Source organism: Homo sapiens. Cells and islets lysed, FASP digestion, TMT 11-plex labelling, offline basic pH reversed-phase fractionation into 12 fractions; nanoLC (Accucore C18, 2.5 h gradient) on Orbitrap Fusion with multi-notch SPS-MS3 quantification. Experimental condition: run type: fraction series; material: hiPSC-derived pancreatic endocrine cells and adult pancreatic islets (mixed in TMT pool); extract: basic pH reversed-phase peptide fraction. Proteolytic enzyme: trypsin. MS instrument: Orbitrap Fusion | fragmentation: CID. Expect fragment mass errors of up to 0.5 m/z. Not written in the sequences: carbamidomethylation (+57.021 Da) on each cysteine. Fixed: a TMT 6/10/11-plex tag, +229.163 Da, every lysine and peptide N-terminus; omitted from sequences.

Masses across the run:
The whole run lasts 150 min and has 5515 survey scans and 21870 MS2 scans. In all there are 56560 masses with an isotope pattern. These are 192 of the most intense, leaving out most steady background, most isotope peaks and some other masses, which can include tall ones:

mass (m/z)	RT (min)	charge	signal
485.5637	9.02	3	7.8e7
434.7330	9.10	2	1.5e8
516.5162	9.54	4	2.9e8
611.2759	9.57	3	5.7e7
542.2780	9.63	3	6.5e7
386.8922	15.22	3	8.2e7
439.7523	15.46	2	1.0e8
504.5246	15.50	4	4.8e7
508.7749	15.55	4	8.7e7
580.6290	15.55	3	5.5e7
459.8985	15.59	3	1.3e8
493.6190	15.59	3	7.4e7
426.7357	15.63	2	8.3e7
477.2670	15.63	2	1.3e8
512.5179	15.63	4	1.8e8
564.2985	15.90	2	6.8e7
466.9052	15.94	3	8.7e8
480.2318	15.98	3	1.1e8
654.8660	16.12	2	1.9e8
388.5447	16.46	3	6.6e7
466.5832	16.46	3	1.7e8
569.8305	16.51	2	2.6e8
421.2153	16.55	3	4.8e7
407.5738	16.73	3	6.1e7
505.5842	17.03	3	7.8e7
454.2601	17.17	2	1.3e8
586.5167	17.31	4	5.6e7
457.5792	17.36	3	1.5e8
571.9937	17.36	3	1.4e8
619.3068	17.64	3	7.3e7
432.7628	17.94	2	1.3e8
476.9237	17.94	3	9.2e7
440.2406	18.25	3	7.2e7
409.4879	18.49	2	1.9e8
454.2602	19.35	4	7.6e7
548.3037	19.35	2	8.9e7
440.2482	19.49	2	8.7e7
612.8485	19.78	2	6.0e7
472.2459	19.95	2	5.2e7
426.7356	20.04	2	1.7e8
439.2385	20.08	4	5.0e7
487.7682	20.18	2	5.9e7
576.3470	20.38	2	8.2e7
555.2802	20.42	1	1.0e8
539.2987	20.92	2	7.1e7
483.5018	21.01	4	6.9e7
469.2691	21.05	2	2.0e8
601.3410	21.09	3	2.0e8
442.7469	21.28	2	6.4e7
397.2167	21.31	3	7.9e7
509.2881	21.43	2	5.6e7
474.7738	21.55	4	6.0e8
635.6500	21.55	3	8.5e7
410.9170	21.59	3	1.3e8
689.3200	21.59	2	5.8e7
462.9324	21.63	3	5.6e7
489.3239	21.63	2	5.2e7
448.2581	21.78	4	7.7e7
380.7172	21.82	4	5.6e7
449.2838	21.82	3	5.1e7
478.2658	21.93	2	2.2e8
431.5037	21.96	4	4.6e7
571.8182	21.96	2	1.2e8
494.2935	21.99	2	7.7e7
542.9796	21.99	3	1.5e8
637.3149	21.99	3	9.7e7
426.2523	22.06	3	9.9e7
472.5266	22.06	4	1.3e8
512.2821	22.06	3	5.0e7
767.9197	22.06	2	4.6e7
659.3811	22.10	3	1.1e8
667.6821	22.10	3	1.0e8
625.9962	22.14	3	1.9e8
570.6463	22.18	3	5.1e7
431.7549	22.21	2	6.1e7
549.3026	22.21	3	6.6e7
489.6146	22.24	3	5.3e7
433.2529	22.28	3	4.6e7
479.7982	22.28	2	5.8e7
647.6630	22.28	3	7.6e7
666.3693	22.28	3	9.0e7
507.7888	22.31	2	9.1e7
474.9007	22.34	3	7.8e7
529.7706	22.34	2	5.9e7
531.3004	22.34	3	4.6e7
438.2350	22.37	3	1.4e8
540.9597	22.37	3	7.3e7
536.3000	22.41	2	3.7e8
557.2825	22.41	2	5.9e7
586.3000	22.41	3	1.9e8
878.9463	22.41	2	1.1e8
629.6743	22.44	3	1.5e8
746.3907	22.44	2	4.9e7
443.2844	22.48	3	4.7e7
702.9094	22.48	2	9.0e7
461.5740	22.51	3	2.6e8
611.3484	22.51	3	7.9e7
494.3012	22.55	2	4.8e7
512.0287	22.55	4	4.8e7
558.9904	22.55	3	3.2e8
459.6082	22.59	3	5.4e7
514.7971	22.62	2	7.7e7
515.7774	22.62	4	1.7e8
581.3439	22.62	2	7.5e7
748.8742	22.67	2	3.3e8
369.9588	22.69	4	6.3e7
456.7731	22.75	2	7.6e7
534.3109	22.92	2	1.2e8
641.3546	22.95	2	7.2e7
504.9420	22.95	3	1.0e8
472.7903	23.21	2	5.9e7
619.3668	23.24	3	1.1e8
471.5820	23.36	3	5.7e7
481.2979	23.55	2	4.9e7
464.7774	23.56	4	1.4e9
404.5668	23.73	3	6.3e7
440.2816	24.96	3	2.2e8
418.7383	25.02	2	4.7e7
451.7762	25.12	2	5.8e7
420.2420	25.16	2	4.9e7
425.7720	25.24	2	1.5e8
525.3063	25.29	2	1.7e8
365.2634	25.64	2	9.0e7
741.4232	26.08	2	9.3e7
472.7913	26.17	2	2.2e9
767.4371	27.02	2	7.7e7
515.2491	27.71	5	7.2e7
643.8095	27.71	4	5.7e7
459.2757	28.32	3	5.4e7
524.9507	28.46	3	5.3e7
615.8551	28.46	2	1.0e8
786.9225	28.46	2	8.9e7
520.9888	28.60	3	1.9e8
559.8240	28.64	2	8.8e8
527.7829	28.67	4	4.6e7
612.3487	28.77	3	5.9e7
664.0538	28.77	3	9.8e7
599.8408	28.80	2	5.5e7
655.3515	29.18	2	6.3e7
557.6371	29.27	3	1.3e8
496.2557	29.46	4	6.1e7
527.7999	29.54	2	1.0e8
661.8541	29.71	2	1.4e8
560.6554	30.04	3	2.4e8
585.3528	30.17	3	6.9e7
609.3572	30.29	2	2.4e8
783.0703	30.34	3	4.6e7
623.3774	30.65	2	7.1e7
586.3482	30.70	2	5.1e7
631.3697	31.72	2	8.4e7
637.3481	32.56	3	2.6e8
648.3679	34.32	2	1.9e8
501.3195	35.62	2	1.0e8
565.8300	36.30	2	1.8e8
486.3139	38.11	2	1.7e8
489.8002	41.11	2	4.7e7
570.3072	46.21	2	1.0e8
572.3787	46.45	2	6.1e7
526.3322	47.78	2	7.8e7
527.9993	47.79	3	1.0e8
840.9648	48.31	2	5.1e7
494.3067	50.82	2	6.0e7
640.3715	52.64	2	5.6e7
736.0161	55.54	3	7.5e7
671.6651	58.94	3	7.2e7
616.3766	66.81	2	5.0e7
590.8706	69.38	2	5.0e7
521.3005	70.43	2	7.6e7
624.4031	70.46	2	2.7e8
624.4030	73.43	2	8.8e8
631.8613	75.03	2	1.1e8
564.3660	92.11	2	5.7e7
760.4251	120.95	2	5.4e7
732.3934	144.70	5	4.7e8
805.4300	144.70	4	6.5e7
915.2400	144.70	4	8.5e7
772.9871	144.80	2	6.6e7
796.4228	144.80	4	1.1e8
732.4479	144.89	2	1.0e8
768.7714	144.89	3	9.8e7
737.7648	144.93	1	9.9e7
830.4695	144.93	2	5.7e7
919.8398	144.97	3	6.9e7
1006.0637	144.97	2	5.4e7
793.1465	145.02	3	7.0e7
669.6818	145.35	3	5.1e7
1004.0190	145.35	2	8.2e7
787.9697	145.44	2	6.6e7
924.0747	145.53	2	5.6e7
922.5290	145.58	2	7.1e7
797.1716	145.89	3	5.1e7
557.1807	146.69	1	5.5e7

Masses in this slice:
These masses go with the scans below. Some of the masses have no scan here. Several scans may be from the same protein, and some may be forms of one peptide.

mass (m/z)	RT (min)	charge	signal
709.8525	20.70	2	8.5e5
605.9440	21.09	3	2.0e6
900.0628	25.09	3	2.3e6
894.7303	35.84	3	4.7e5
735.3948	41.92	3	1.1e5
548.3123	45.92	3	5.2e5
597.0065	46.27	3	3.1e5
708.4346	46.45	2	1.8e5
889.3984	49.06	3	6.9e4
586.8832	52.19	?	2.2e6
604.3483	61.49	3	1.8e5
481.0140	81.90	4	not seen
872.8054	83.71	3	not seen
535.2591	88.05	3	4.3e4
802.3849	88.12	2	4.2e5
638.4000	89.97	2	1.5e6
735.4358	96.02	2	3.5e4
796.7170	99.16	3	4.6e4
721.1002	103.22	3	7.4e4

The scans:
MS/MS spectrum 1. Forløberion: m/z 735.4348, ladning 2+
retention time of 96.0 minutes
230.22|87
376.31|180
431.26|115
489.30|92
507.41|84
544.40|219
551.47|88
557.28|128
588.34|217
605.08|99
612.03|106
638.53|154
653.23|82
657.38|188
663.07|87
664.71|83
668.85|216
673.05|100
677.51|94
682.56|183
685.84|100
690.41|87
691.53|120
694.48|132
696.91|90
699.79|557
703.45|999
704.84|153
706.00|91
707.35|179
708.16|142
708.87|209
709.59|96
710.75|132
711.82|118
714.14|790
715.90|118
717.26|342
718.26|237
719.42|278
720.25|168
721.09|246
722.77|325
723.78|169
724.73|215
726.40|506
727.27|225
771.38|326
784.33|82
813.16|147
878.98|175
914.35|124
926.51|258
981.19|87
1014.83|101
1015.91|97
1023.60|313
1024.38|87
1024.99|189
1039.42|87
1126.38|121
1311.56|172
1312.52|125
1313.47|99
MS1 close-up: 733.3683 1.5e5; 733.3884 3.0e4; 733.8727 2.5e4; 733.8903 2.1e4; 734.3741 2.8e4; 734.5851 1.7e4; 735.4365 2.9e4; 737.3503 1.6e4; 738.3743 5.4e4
Peptide: NSILNPINSIR
Chance of being right: 99%
Also possible: none close
From: Cystic fibrosis transmembrane conductance regulator (CFTR, P13569)
Peak assignments:
431.26	b2
489.30	y4
544.40	b3
657.38	b4
699.79	y6
726.40	precursor-H2O 2+
771.38	b5
926.51	y8
1039.42	y9

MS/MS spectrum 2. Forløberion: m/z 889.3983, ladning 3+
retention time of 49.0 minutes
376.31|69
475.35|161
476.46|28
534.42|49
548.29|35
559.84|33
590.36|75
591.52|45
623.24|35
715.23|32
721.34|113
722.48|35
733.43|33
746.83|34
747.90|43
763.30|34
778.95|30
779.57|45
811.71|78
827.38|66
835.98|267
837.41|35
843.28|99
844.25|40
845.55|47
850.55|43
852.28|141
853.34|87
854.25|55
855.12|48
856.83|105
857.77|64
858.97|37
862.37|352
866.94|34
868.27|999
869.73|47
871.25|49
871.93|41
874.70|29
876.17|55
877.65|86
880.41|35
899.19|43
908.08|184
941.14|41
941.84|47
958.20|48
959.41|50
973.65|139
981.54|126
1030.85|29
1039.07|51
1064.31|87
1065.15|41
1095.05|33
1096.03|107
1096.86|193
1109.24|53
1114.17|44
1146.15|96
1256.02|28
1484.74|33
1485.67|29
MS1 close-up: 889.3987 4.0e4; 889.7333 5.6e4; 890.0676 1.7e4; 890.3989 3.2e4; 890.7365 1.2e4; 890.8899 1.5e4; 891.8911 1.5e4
Peptide: TYEGM[+15.9949]MHSSCQQEMMDVK
Chance of being right: 75%
Also possible: TYEGMM[+15.9949]HSSCQQEMMDVK [25%]
The fragments leave the site open.
From: Acyl-protein thioesterase 1 (LYPLA1, O75608)
Peak assignments (first sequence):
376.31	y1
475.35	y2
476.46	y2 isotope
548.29	b7 2+
590.36	y3
623.24	b3
715.23	b10 2+
721.34	y4
722.48	y4 isotope
827.38	b5
843.28	b12 2+
852.28	y5
853.34	y5 isotope
908.08	b13 2+
973.65	b14 2+
981.54	y6
1039.07	b15 2+
1096.86	b16 2+
1146.15	b17 2+
1484.74	y10
1485.67	y10 isotope

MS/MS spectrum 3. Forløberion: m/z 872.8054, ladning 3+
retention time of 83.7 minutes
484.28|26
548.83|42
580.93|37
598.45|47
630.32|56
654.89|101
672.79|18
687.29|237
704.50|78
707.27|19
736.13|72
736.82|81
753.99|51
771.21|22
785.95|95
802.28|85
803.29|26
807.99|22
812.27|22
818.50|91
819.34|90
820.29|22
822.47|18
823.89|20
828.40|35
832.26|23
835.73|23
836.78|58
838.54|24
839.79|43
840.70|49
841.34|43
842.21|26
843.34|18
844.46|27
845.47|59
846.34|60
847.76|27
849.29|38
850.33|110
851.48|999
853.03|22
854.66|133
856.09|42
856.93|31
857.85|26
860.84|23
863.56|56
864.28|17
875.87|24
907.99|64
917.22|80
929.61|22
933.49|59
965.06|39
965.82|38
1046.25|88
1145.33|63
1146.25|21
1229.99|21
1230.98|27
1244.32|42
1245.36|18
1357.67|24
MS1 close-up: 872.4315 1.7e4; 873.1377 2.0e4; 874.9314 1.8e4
Peptide: M[+15.9949]AKPEEVLVVEN[+0.9840]DQGEVVR
Chance of being right: 85%
Also possible: MAKP[+15.9949]EEVLVVEN[+0.9840]DQGEVVR [5%]
The fragments leave the site open.
From: Exportin-1 (XPO1, O14980)
Peak assignments (first sequence):
687.29	y6
736.82	b9 2+
785.95	b10 2+
802.28	y7
803.29	y7 isotope
850.33	b11 2+
907.99	b12 2+
917.22	y8
1046.25	y9
1145.33	y10
1146.25	y10 isotope

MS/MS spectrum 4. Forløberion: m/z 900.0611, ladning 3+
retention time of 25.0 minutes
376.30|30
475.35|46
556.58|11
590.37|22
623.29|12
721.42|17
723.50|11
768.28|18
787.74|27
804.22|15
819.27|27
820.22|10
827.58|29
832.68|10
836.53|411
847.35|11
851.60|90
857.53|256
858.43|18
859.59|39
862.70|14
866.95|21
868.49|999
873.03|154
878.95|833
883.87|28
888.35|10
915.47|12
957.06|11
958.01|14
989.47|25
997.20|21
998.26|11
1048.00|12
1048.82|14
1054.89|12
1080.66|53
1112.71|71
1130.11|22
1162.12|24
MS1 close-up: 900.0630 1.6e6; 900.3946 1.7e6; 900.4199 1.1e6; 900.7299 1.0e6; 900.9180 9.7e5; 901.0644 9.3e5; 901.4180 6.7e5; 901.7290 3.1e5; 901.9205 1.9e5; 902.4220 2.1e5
Peptide: TYEGM[+31.9898]MHSSCQQEM[+15.9949]MDVK
Chance of being right: 45%
Also possible: TYEGMM[+31.9898]HSSCQQEM[+15.9949]MDVK [40%]
The fragments leave the site open.
From: Acyl-protein thioesterase 1 (LYPLA1, O75608)
Peak assignments (first sequence):
376.30	y1
475.35	y2
590.37	y3
851.60	b12 2+
868.49	y5
989.47	b14 2+
1112.71	b16 2+
1162.12	b17 2+

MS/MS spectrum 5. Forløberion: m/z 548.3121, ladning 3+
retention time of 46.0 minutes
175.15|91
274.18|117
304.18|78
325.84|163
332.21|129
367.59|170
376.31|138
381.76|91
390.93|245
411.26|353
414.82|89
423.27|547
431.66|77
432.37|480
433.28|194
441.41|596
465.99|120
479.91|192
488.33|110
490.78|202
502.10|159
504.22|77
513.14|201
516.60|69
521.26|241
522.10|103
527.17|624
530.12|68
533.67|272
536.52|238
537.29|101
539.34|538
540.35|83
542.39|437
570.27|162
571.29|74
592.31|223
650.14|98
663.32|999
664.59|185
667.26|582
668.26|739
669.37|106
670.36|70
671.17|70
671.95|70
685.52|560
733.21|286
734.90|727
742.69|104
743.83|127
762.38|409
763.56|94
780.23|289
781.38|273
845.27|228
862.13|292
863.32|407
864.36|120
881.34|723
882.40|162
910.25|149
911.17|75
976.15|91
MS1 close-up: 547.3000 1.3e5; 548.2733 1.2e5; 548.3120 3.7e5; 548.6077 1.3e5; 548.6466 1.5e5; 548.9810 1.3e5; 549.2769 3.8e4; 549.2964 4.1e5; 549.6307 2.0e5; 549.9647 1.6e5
Peptide: FTNAVTLQQHVR
Chance of being right: 99%
Also possible: none close
From: Sal-like protein 2 (SALL2, Q9Y467)
Peak assignments:
175.15	y1
274.18	y2
390.93	y6 2+
411.26	y3
423.27	b6-H2O 2+ or y11 3+
432.37	b6 2+
441.41	y7 2+
479.91	b7-H2O 2+
490.78	y8 2+
521.26	y4-H2O
522.10	y4-H2O isotope
539.34	y4
540.35	y4 isotope
542.39	precursor-H2O 3+
592.31	b3
663.32	b4
667.26	y5
685.52	b10 2+
734.90	b11 2+
762.38	b5
763.56	b5 isotope
780.23	y6
863.32	b6
864.36	b6 isotope
881.34	y7
882.40	y7 isotope

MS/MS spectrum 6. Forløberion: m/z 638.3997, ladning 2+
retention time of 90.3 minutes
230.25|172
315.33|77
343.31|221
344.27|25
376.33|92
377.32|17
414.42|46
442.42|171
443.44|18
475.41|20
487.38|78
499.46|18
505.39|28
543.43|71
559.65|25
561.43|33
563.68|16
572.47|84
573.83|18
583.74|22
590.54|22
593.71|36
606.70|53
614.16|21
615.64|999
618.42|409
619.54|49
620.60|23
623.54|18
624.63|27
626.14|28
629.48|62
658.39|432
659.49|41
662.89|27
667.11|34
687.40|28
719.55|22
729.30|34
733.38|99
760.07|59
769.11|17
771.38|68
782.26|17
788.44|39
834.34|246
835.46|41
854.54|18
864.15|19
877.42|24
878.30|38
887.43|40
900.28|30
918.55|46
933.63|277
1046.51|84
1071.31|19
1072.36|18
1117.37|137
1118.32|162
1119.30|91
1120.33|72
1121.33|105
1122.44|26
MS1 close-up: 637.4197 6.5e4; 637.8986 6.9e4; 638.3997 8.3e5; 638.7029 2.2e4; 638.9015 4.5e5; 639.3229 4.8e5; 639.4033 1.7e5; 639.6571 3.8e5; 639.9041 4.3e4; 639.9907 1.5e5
Peptide: LSLDLEK
Chance of being right: 60%
Also possible: none close
Peak assignments:
315.33	a1
343.31	b1
376.33	y1
377.32	y1 isotope
487.38	y2-H2O
505.39	y2
543.43	b3
618.42	y3
619.54	y3 isotope
629.48	precursor-H2O 2+
658.39	b4
659.49	b4 isotope
733.38	y4
771.38	b5
933.63	y6

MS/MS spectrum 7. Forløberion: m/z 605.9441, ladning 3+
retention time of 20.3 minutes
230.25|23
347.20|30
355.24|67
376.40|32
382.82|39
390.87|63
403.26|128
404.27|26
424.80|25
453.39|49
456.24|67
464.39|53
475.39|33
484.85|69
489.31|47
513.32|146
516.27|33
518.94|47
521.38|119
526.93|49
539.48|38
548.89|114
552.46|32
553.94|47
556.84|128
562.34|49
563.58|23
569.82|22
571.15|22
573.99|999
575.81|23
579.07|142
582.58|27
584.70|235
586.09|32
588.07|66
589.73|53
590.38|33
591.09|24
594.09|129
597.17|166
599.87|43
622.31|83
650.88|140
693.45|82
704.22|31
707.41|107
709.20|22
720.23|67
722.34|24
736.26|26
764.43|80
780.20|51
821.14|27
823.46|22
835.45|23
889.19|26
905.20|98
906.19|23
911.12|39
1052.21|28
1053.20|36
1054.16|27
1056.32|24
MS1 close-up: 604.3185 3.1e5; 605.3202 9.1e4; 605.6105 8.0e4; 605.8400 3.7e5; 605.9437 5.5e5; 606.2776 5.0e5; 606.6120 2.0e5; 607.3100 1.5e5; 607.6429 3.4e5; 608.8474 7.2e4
Peptide: M[+31.9898]GQMAMGGAM[+15.9949]GINNR
Chance of being right: 20%
Also possible: MGQM[+31.9898]AMGGAM[+15.9949]GINNR [15%]
The fragments leave the site open.
From: Non-POU domain-containing octamer-binding protein (NONO, Q15233), if the peptide is right
Peak assignments (first sequence):
403.26	y3
404.27	y3 isotope
424.80	y8 2+
513.32	b8 2+
516.27	y4
548.89	b9 2+
622.31	b10 2+
650.88	b11 2+
707.41	b12 2+
709.20	b4
720.23	y6
780.20	b5
905.20	y9
906.19	y9 isotope

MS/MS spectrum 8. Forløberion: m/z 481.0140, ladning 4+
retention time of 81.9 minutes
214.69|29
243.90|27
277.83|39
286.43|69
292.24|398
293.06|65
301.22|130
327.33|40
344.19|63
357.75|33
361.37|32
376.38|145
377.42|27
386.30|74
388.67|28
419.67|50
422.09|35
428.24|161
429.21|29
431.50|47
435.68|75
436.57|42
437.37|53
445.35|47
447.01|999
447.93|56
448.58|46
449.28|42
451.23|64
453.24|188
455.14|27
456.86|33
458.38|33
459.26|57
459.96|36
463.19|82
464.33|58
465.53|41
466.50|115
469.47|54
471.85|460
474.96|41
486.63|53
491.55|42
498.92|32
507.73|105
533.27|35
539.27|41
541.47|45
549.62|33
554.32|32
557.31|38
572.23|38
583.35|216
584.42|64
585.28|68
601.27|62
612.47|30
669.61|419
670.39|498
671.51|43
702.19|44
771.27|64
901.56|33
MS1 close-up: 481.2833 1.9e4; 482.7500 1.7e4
Peptide: unassigned

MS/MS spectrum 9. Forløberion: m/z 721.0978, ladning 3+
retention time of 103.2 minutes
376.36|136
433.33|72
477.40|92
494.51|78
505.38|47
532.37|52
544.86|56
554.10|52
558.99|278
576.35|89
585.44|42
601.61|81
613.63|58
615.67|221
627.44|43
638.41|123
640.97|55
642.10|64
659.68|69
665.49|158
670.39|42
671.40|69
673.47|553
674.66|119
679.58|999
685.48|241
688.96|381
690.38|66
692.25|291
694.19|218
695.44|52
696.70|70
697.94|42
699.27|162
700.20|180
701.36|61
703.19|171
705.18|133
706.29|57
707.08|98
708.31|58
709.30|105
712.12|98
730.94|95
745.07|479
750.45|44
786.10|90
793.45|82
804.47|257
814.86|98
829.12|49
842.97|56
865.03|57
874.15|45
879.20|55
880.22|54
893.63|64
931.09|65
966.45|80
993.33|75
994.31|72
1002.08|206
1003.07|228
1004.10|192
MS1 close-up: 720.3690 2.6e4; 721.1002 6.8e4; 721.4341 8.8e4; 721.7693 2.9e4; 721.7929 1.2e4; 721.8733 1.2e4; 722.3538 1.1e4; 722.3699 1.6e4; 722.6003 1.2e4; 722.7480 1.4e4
Peptide: ALSKEELQMPVTK
Chance of being right: 99%
Also possible: none close
From: Katanin p60 ATPase-containing subunit A-like 1 (KATNAL1, Q9BW62)
Peak assignments:
376.36	y1
477.40	y2
558.99	b6 2+
576.35	y3
615.67	b7 2+
673.47	y4
674.66	y4 isotope
679.58	b8 2+
745.07	b9 2+
793.45	b10 2+
804.47	y5
842.97	b11 2+
893.63	b12 2+
931.09	y12 2+

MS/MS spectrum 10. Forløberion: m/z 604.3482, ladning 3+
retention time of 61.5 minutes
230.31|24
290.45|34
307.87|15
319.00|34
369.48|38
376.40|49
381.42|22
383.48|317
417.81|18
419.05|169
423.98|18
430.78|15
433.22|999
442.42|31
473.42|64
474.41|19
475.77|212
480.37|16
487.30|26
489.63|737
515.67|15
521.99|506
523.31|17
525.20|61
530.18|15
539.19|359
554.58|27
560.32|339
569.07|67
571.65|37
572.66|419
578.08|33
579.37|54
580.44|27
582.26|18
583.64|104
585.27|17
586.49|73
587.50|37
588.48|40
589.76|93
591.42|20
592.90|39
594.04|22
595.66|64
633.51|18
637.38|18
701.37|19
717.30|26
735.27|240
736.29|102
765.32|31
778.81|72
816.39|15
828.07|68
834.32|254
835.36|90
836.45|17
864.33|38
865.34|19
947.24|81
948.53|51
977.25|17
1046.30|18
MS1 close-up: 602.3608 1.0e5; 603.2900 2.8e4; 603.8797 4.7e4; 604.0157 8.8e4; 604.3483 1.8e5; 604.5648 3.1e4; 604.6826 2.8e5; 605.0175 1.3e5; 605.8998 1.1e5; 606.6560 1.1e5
Peptide: VLHGEVIVEKDD
Chance of being right: 99%
Also possible: none close
From: Very-long-chain (3R)-3-hydroxyacyl-CoA dehydratase 1 (HACD1, B0YJ81)
Peak assignments:
383.48	b5 2+
433.22	b6 2+
442.42	b2
489.63	b7 2+
521.99	b10 3+
539.19	b8 2+
560.32	b11 3+
579.37	b3
580.44	b3 isotope
717.30	y4-H2O
735.27	y4
736.29	y4 isotope
765.32	b5
834.32	y5
835.36	y5 isotope
864.33	b6
865.34	b6 isotope
947.24	y6

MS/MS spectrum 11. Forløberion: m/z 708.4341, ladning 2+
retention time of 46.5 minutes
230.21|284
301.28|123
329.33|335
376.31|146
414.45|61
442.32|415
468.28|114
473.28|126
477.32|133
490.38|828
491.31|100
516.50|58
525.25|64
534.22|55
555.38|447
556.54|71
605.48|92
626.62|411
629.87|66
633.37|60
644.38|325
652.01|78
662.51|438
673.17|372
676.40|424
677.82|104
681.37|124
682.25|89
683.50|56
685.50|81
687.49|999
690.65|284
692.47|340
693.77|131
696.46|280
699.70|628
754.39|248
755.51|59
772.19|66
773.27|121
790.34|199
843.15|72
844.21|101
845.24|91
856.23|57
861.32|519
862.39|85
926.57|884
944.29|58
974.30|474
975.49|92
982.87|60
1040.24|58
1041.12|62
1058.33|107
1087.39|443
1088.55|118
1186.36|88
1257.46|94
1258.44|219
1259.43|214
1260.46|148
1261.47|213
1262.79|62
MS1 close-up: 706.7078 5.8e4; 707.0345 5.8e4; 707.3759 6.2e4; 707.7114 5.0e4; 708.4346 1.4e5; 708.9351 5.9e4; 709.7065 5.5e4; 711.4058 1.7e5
Peptide: VILAQGDNK
Chance of being right: 99%
Also possible: none close
From: DNA-directed RNA polymerase III subunit RPC2 (POLR3B, Q9NW08)
Peak assignments:
301.28	a1
329.33	b1
376.31	y1
414.45	a2
442.32	b2
473.28	y2-NH3
490.38	y2
491.31	y2 isotope
555.38	b3
556.54	b3 isotope
605.48	y3
626.62	b4
662.51	y4
699.70	precursor-H2O 2+
754.39	b5
755.51	b5 isotope
790.34	y5
861.32	y6
862.39	y6 isotope
926.57	b7
974.30	y7
975.49	y7 isotope
1087.39	y8
1088.55	y8 isotope

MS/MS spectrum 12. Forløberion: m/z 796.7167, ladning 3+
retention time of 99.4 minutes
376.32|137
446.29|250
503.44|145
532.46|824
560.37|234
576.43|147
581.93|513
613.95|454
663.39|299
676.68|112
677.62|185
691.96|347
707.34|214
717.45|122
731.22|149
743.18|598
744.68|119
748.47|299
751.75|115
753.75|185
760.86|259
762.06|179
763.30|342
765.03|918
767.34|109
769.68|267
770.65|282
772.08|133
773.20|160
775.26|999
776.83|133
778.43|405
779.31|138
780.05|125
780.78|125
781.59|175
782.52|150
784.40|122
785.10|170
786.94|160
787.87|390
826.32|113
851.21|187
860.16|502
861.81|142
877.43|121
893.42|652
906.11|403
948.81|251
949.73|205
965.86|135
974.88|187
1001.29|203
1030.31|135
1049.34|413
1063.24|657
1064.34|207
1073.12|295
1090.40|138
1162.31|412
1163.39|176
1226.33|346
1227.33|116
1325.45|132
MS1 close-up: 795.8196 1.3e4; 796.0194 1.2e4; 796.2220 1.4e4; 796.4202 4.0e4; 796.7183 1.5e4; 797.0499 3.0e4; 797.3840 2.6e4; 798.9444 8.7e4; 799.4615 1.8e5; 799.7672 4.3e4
Peptide: ETFGVNN[+0.9840]AVYGIDAM[+15.9949]NPSSR
Chance of being right: 80%
Also possible: ETFGVN[+0.9840]NAVYGIDAM[+15.9949]NPSSR [15%]
The fragments leave the site open.
From: Eukaryotic translation initiation factor 3 subunit J (EIF3J, O75822)
Peak assignments (first sequence):
532.46	y10 2+
560.37	y5
613.95	y11 2+
663.39	y12 2+ or b10 2+
691.96	b11 2+
707.34	y6
748.47	b12 2+
763.30	b5
778.43	y7
779.31	y7 isotope
877.43	b6
893.42	y8
906.11	b15-H2O 2+
1063.24	y10 or b8
1162.31	b9
1163.39	b9 isotope
1226.33	y11
1227.33	y11 isotope
1325.45	y12 or b10

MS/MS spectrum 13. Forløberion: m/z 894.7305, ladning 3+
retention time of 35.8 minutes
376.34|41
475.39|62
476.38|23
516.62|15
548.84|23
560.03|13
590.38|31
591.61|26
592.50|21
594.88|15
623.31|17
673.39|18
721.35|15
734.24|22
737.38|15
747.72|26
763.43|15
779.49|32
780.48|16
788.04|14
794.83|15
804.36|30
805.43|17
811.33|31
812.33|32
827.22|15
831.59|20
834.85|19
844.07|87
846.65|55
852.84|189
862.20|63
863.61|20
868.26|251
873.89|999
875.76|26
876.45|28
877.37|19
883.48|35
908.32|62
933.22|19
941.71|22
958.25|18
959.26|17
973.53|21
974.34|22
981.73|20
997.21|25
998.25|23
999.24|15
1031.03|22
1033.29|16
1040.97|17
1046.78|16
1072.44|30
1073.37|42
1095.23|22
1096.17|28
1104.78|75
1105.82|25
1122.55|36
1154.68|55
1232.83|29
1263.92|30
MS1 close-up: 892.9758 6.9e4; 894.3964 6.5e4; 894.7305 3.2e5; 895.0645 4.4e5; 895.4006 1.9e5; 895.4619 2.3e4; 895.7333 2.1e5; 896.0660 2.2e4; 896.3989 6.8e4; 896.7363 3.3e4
Peptide: TYEGMM[+15.9949]HSSCQQEMM[+15.9949]DVK
Chance of being right: 40%
Also possible: TYEGM[+15.9949]MHSSCQQEMM[+15.9949]DVK [25%]; TYEGMM[+15.9949]HSSCQQEM[+15.9949]MDVK [20%]; TYEGM[+15.9949]MHSSCQQEM[+15.9949]MDVK [15%]
The fragments leave the site open.
From: Acyl-protein thioesterase 1 (LYPLA1, O75608)
Peak assignments (first sequence):
376.34	y1
475.39	y2
476.38	y2 isotope
590.38	y3
779.49	b11 2+
811.33	b5
868.26	y5
973.53	b14 2+

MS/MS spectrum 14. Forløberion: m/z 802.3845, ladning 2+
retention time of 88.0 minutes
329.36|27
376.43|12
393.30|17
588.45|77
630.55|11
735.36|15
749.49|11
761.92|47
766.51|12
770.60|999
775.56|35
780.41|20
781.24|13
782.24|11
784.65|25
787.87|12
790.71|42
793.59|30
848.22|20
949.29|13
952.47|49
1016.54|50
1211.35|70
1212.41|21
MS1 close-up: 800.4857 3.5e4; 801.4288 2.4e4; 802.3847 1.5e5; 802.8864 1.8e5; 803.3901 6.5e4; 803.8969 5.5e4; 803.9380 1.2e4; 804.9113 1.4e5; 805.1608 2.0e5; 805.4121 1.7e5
Peptide: ENDFLTFDAM[+15.9949]R
Chance of being right: 90%
Also possible: none close
From: General transcription and DNA repair factor IIH helicase subunit XPD (ERCC2, P18074)
Peak assignments:
393.30	y3
588.45	b3
735.36	b4
793.59	precursor-H2O 2+
1016.54	y8
1211.35	b8
1212.41	b8 isotope

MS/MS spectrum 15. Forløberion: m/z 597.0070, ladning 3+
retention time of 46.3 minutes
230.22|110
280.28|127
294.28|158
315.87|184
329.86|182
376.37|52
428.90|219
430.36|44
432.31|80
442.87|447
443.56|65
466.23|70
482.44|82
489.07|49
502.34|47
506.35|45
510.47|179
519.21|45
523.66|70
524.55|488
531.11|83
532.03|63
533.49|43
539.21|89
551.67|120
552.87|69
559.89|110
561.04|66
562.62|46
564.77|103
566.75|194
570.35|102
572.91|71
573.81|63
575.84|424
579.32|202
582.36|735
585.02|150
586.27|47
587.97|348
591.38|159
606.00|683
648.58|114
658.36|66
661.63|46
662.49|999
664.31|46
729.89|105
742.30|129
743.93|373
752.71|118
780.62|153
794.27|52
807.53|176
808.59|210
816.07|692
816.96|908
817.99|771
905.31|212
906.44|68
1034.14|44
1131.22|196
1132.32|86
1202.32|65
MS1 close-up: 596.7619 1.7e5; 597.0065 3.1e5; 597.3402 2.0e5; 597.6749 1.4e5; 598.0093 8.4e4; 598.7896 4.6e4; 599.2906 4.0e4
Peptide: KAPEYYLYQR
Chance of being right: 99%
Also possible: none close
From: Metal transporter CNNM2 (CNNM2, Q9H8M5)
Peak assignments:
294.28	b1 2+
329.86	b2 2+
442.87	b4 2+
466.23	y3
524.55	b5 2+
566.75	y8 2+
579.32	y4
606.00	b6 2+
658.36	b2
662.49	b7 2+
742.30	y5
743.93	b8 2+
905.31	y6
906.44	y6 isotope
1131.22	y8
1132.32	y8 isotope
1202.32	y9

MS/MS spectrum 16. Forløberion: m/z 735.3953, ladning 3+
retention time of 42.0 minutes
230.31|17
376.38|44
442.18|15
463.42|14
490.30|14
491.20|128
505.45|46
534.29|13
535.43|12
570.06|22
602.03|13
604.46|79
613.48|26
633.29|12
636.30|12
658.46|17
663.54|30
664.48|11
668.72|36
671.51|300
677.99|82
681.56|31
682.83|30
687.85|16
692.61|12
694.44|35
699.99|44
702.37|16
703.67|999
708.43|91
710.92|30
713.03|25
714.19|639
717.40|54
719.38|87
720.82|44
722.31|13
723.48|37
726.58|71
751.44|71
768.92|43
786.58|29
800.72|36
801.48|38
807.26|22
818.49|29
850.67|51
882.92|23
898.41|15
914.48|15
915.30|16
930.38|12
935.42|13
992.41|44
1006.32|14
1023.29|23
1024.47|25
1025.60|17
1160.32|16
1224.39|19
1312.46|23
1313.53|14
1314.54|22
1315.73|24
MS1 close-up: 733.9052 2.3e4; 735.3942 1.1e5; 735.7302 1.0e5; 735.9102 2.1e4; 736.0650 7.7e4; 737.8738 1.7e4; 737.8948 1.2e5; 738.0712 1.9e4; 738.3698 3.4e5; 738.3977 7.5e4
Peptide: DKYDSASEM[+15.9949]VVEK
Chance of being right: 99%
Also possible: none close
From: Proto-oncogene Wnt-3 (WNT3, P56703) (or a close relative)
Peak assignments:
376.38	y1
491.20	b4 2+
505.45	y2
677.99	b8 2+
703.67	y4
751.44	b9 2+

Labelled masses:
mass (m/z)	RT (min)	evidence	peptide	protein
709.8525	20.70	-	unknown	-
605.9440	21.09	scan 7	M[+31.9898]GQMAMGGAM[+15.9949]GINNR (only a guess)	NONO, if the peptide is right
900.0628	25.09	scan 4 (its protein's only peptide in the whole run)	TYEGM[+31.9898]MHSSCQQEM[+15.9949]MDVK (site uncertain)	LYPLA1 (rests on one peptide)
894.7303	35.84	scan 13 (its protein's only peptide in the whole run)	TYEGMM[+15.9949]HSSCQQEMM[+15.9949]DVK (site uncertain)	LYPLA1 (rests on one peptide)
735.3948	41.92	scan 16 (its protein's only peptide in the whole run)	DKYDSASEM[+15.9949]VVEK	WNT3 (or a close relative) (rests on one peptide)
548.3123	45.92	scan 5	FTNAVTLQQHVR	SALL2
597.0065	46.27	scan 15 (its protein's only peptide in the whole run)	KAPEYYLYQR	CNNM2 (rests on one peptide)
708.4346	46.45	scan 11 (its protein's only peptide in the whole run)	VILAQGDNK	POLR3B (rests on one peptide)
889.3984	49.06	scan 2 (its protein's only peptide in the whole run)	TYEGM[+15.9949]MHSSCQQEMMDVK (site uncertain)	LYPLA1 (rests on one peptide)
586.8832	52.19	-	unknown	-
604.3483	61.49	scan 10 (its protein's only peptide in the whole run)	VLHGEVIVEKDD	HACD1 (rests on one peptide)
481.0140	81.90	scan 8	unknown	-
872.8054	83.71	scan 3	M[+15.9949]AKPEEVLVVEN[+0.9840]DQGEVVR (site uncertain)	XPO1
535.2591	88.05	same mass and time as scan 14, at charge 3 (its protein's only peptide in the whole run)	ENDFLTFDAM[+15.9949]R	ERCC2 (rests on one peptide)
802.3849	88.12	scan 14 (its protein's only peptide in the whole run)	ENDFLTFDAM[+15.9949]R	ERCC2 (rests on one peptide)
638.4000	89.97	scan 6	LSLDLEK (uncertain)	-
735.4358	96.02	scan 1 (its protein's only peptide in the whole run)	NSILNPINSIR	CFTR (rests on one peptide)
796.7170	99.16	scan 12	ETFGVNN[+0.9840]AVYGIDAM[+15.9949]NPSSR (site uncertain)	EIF3J
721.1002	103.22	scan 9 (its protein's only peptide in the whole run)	ALSKEELQMPVTK	KATNAL1 (rests on one peptide)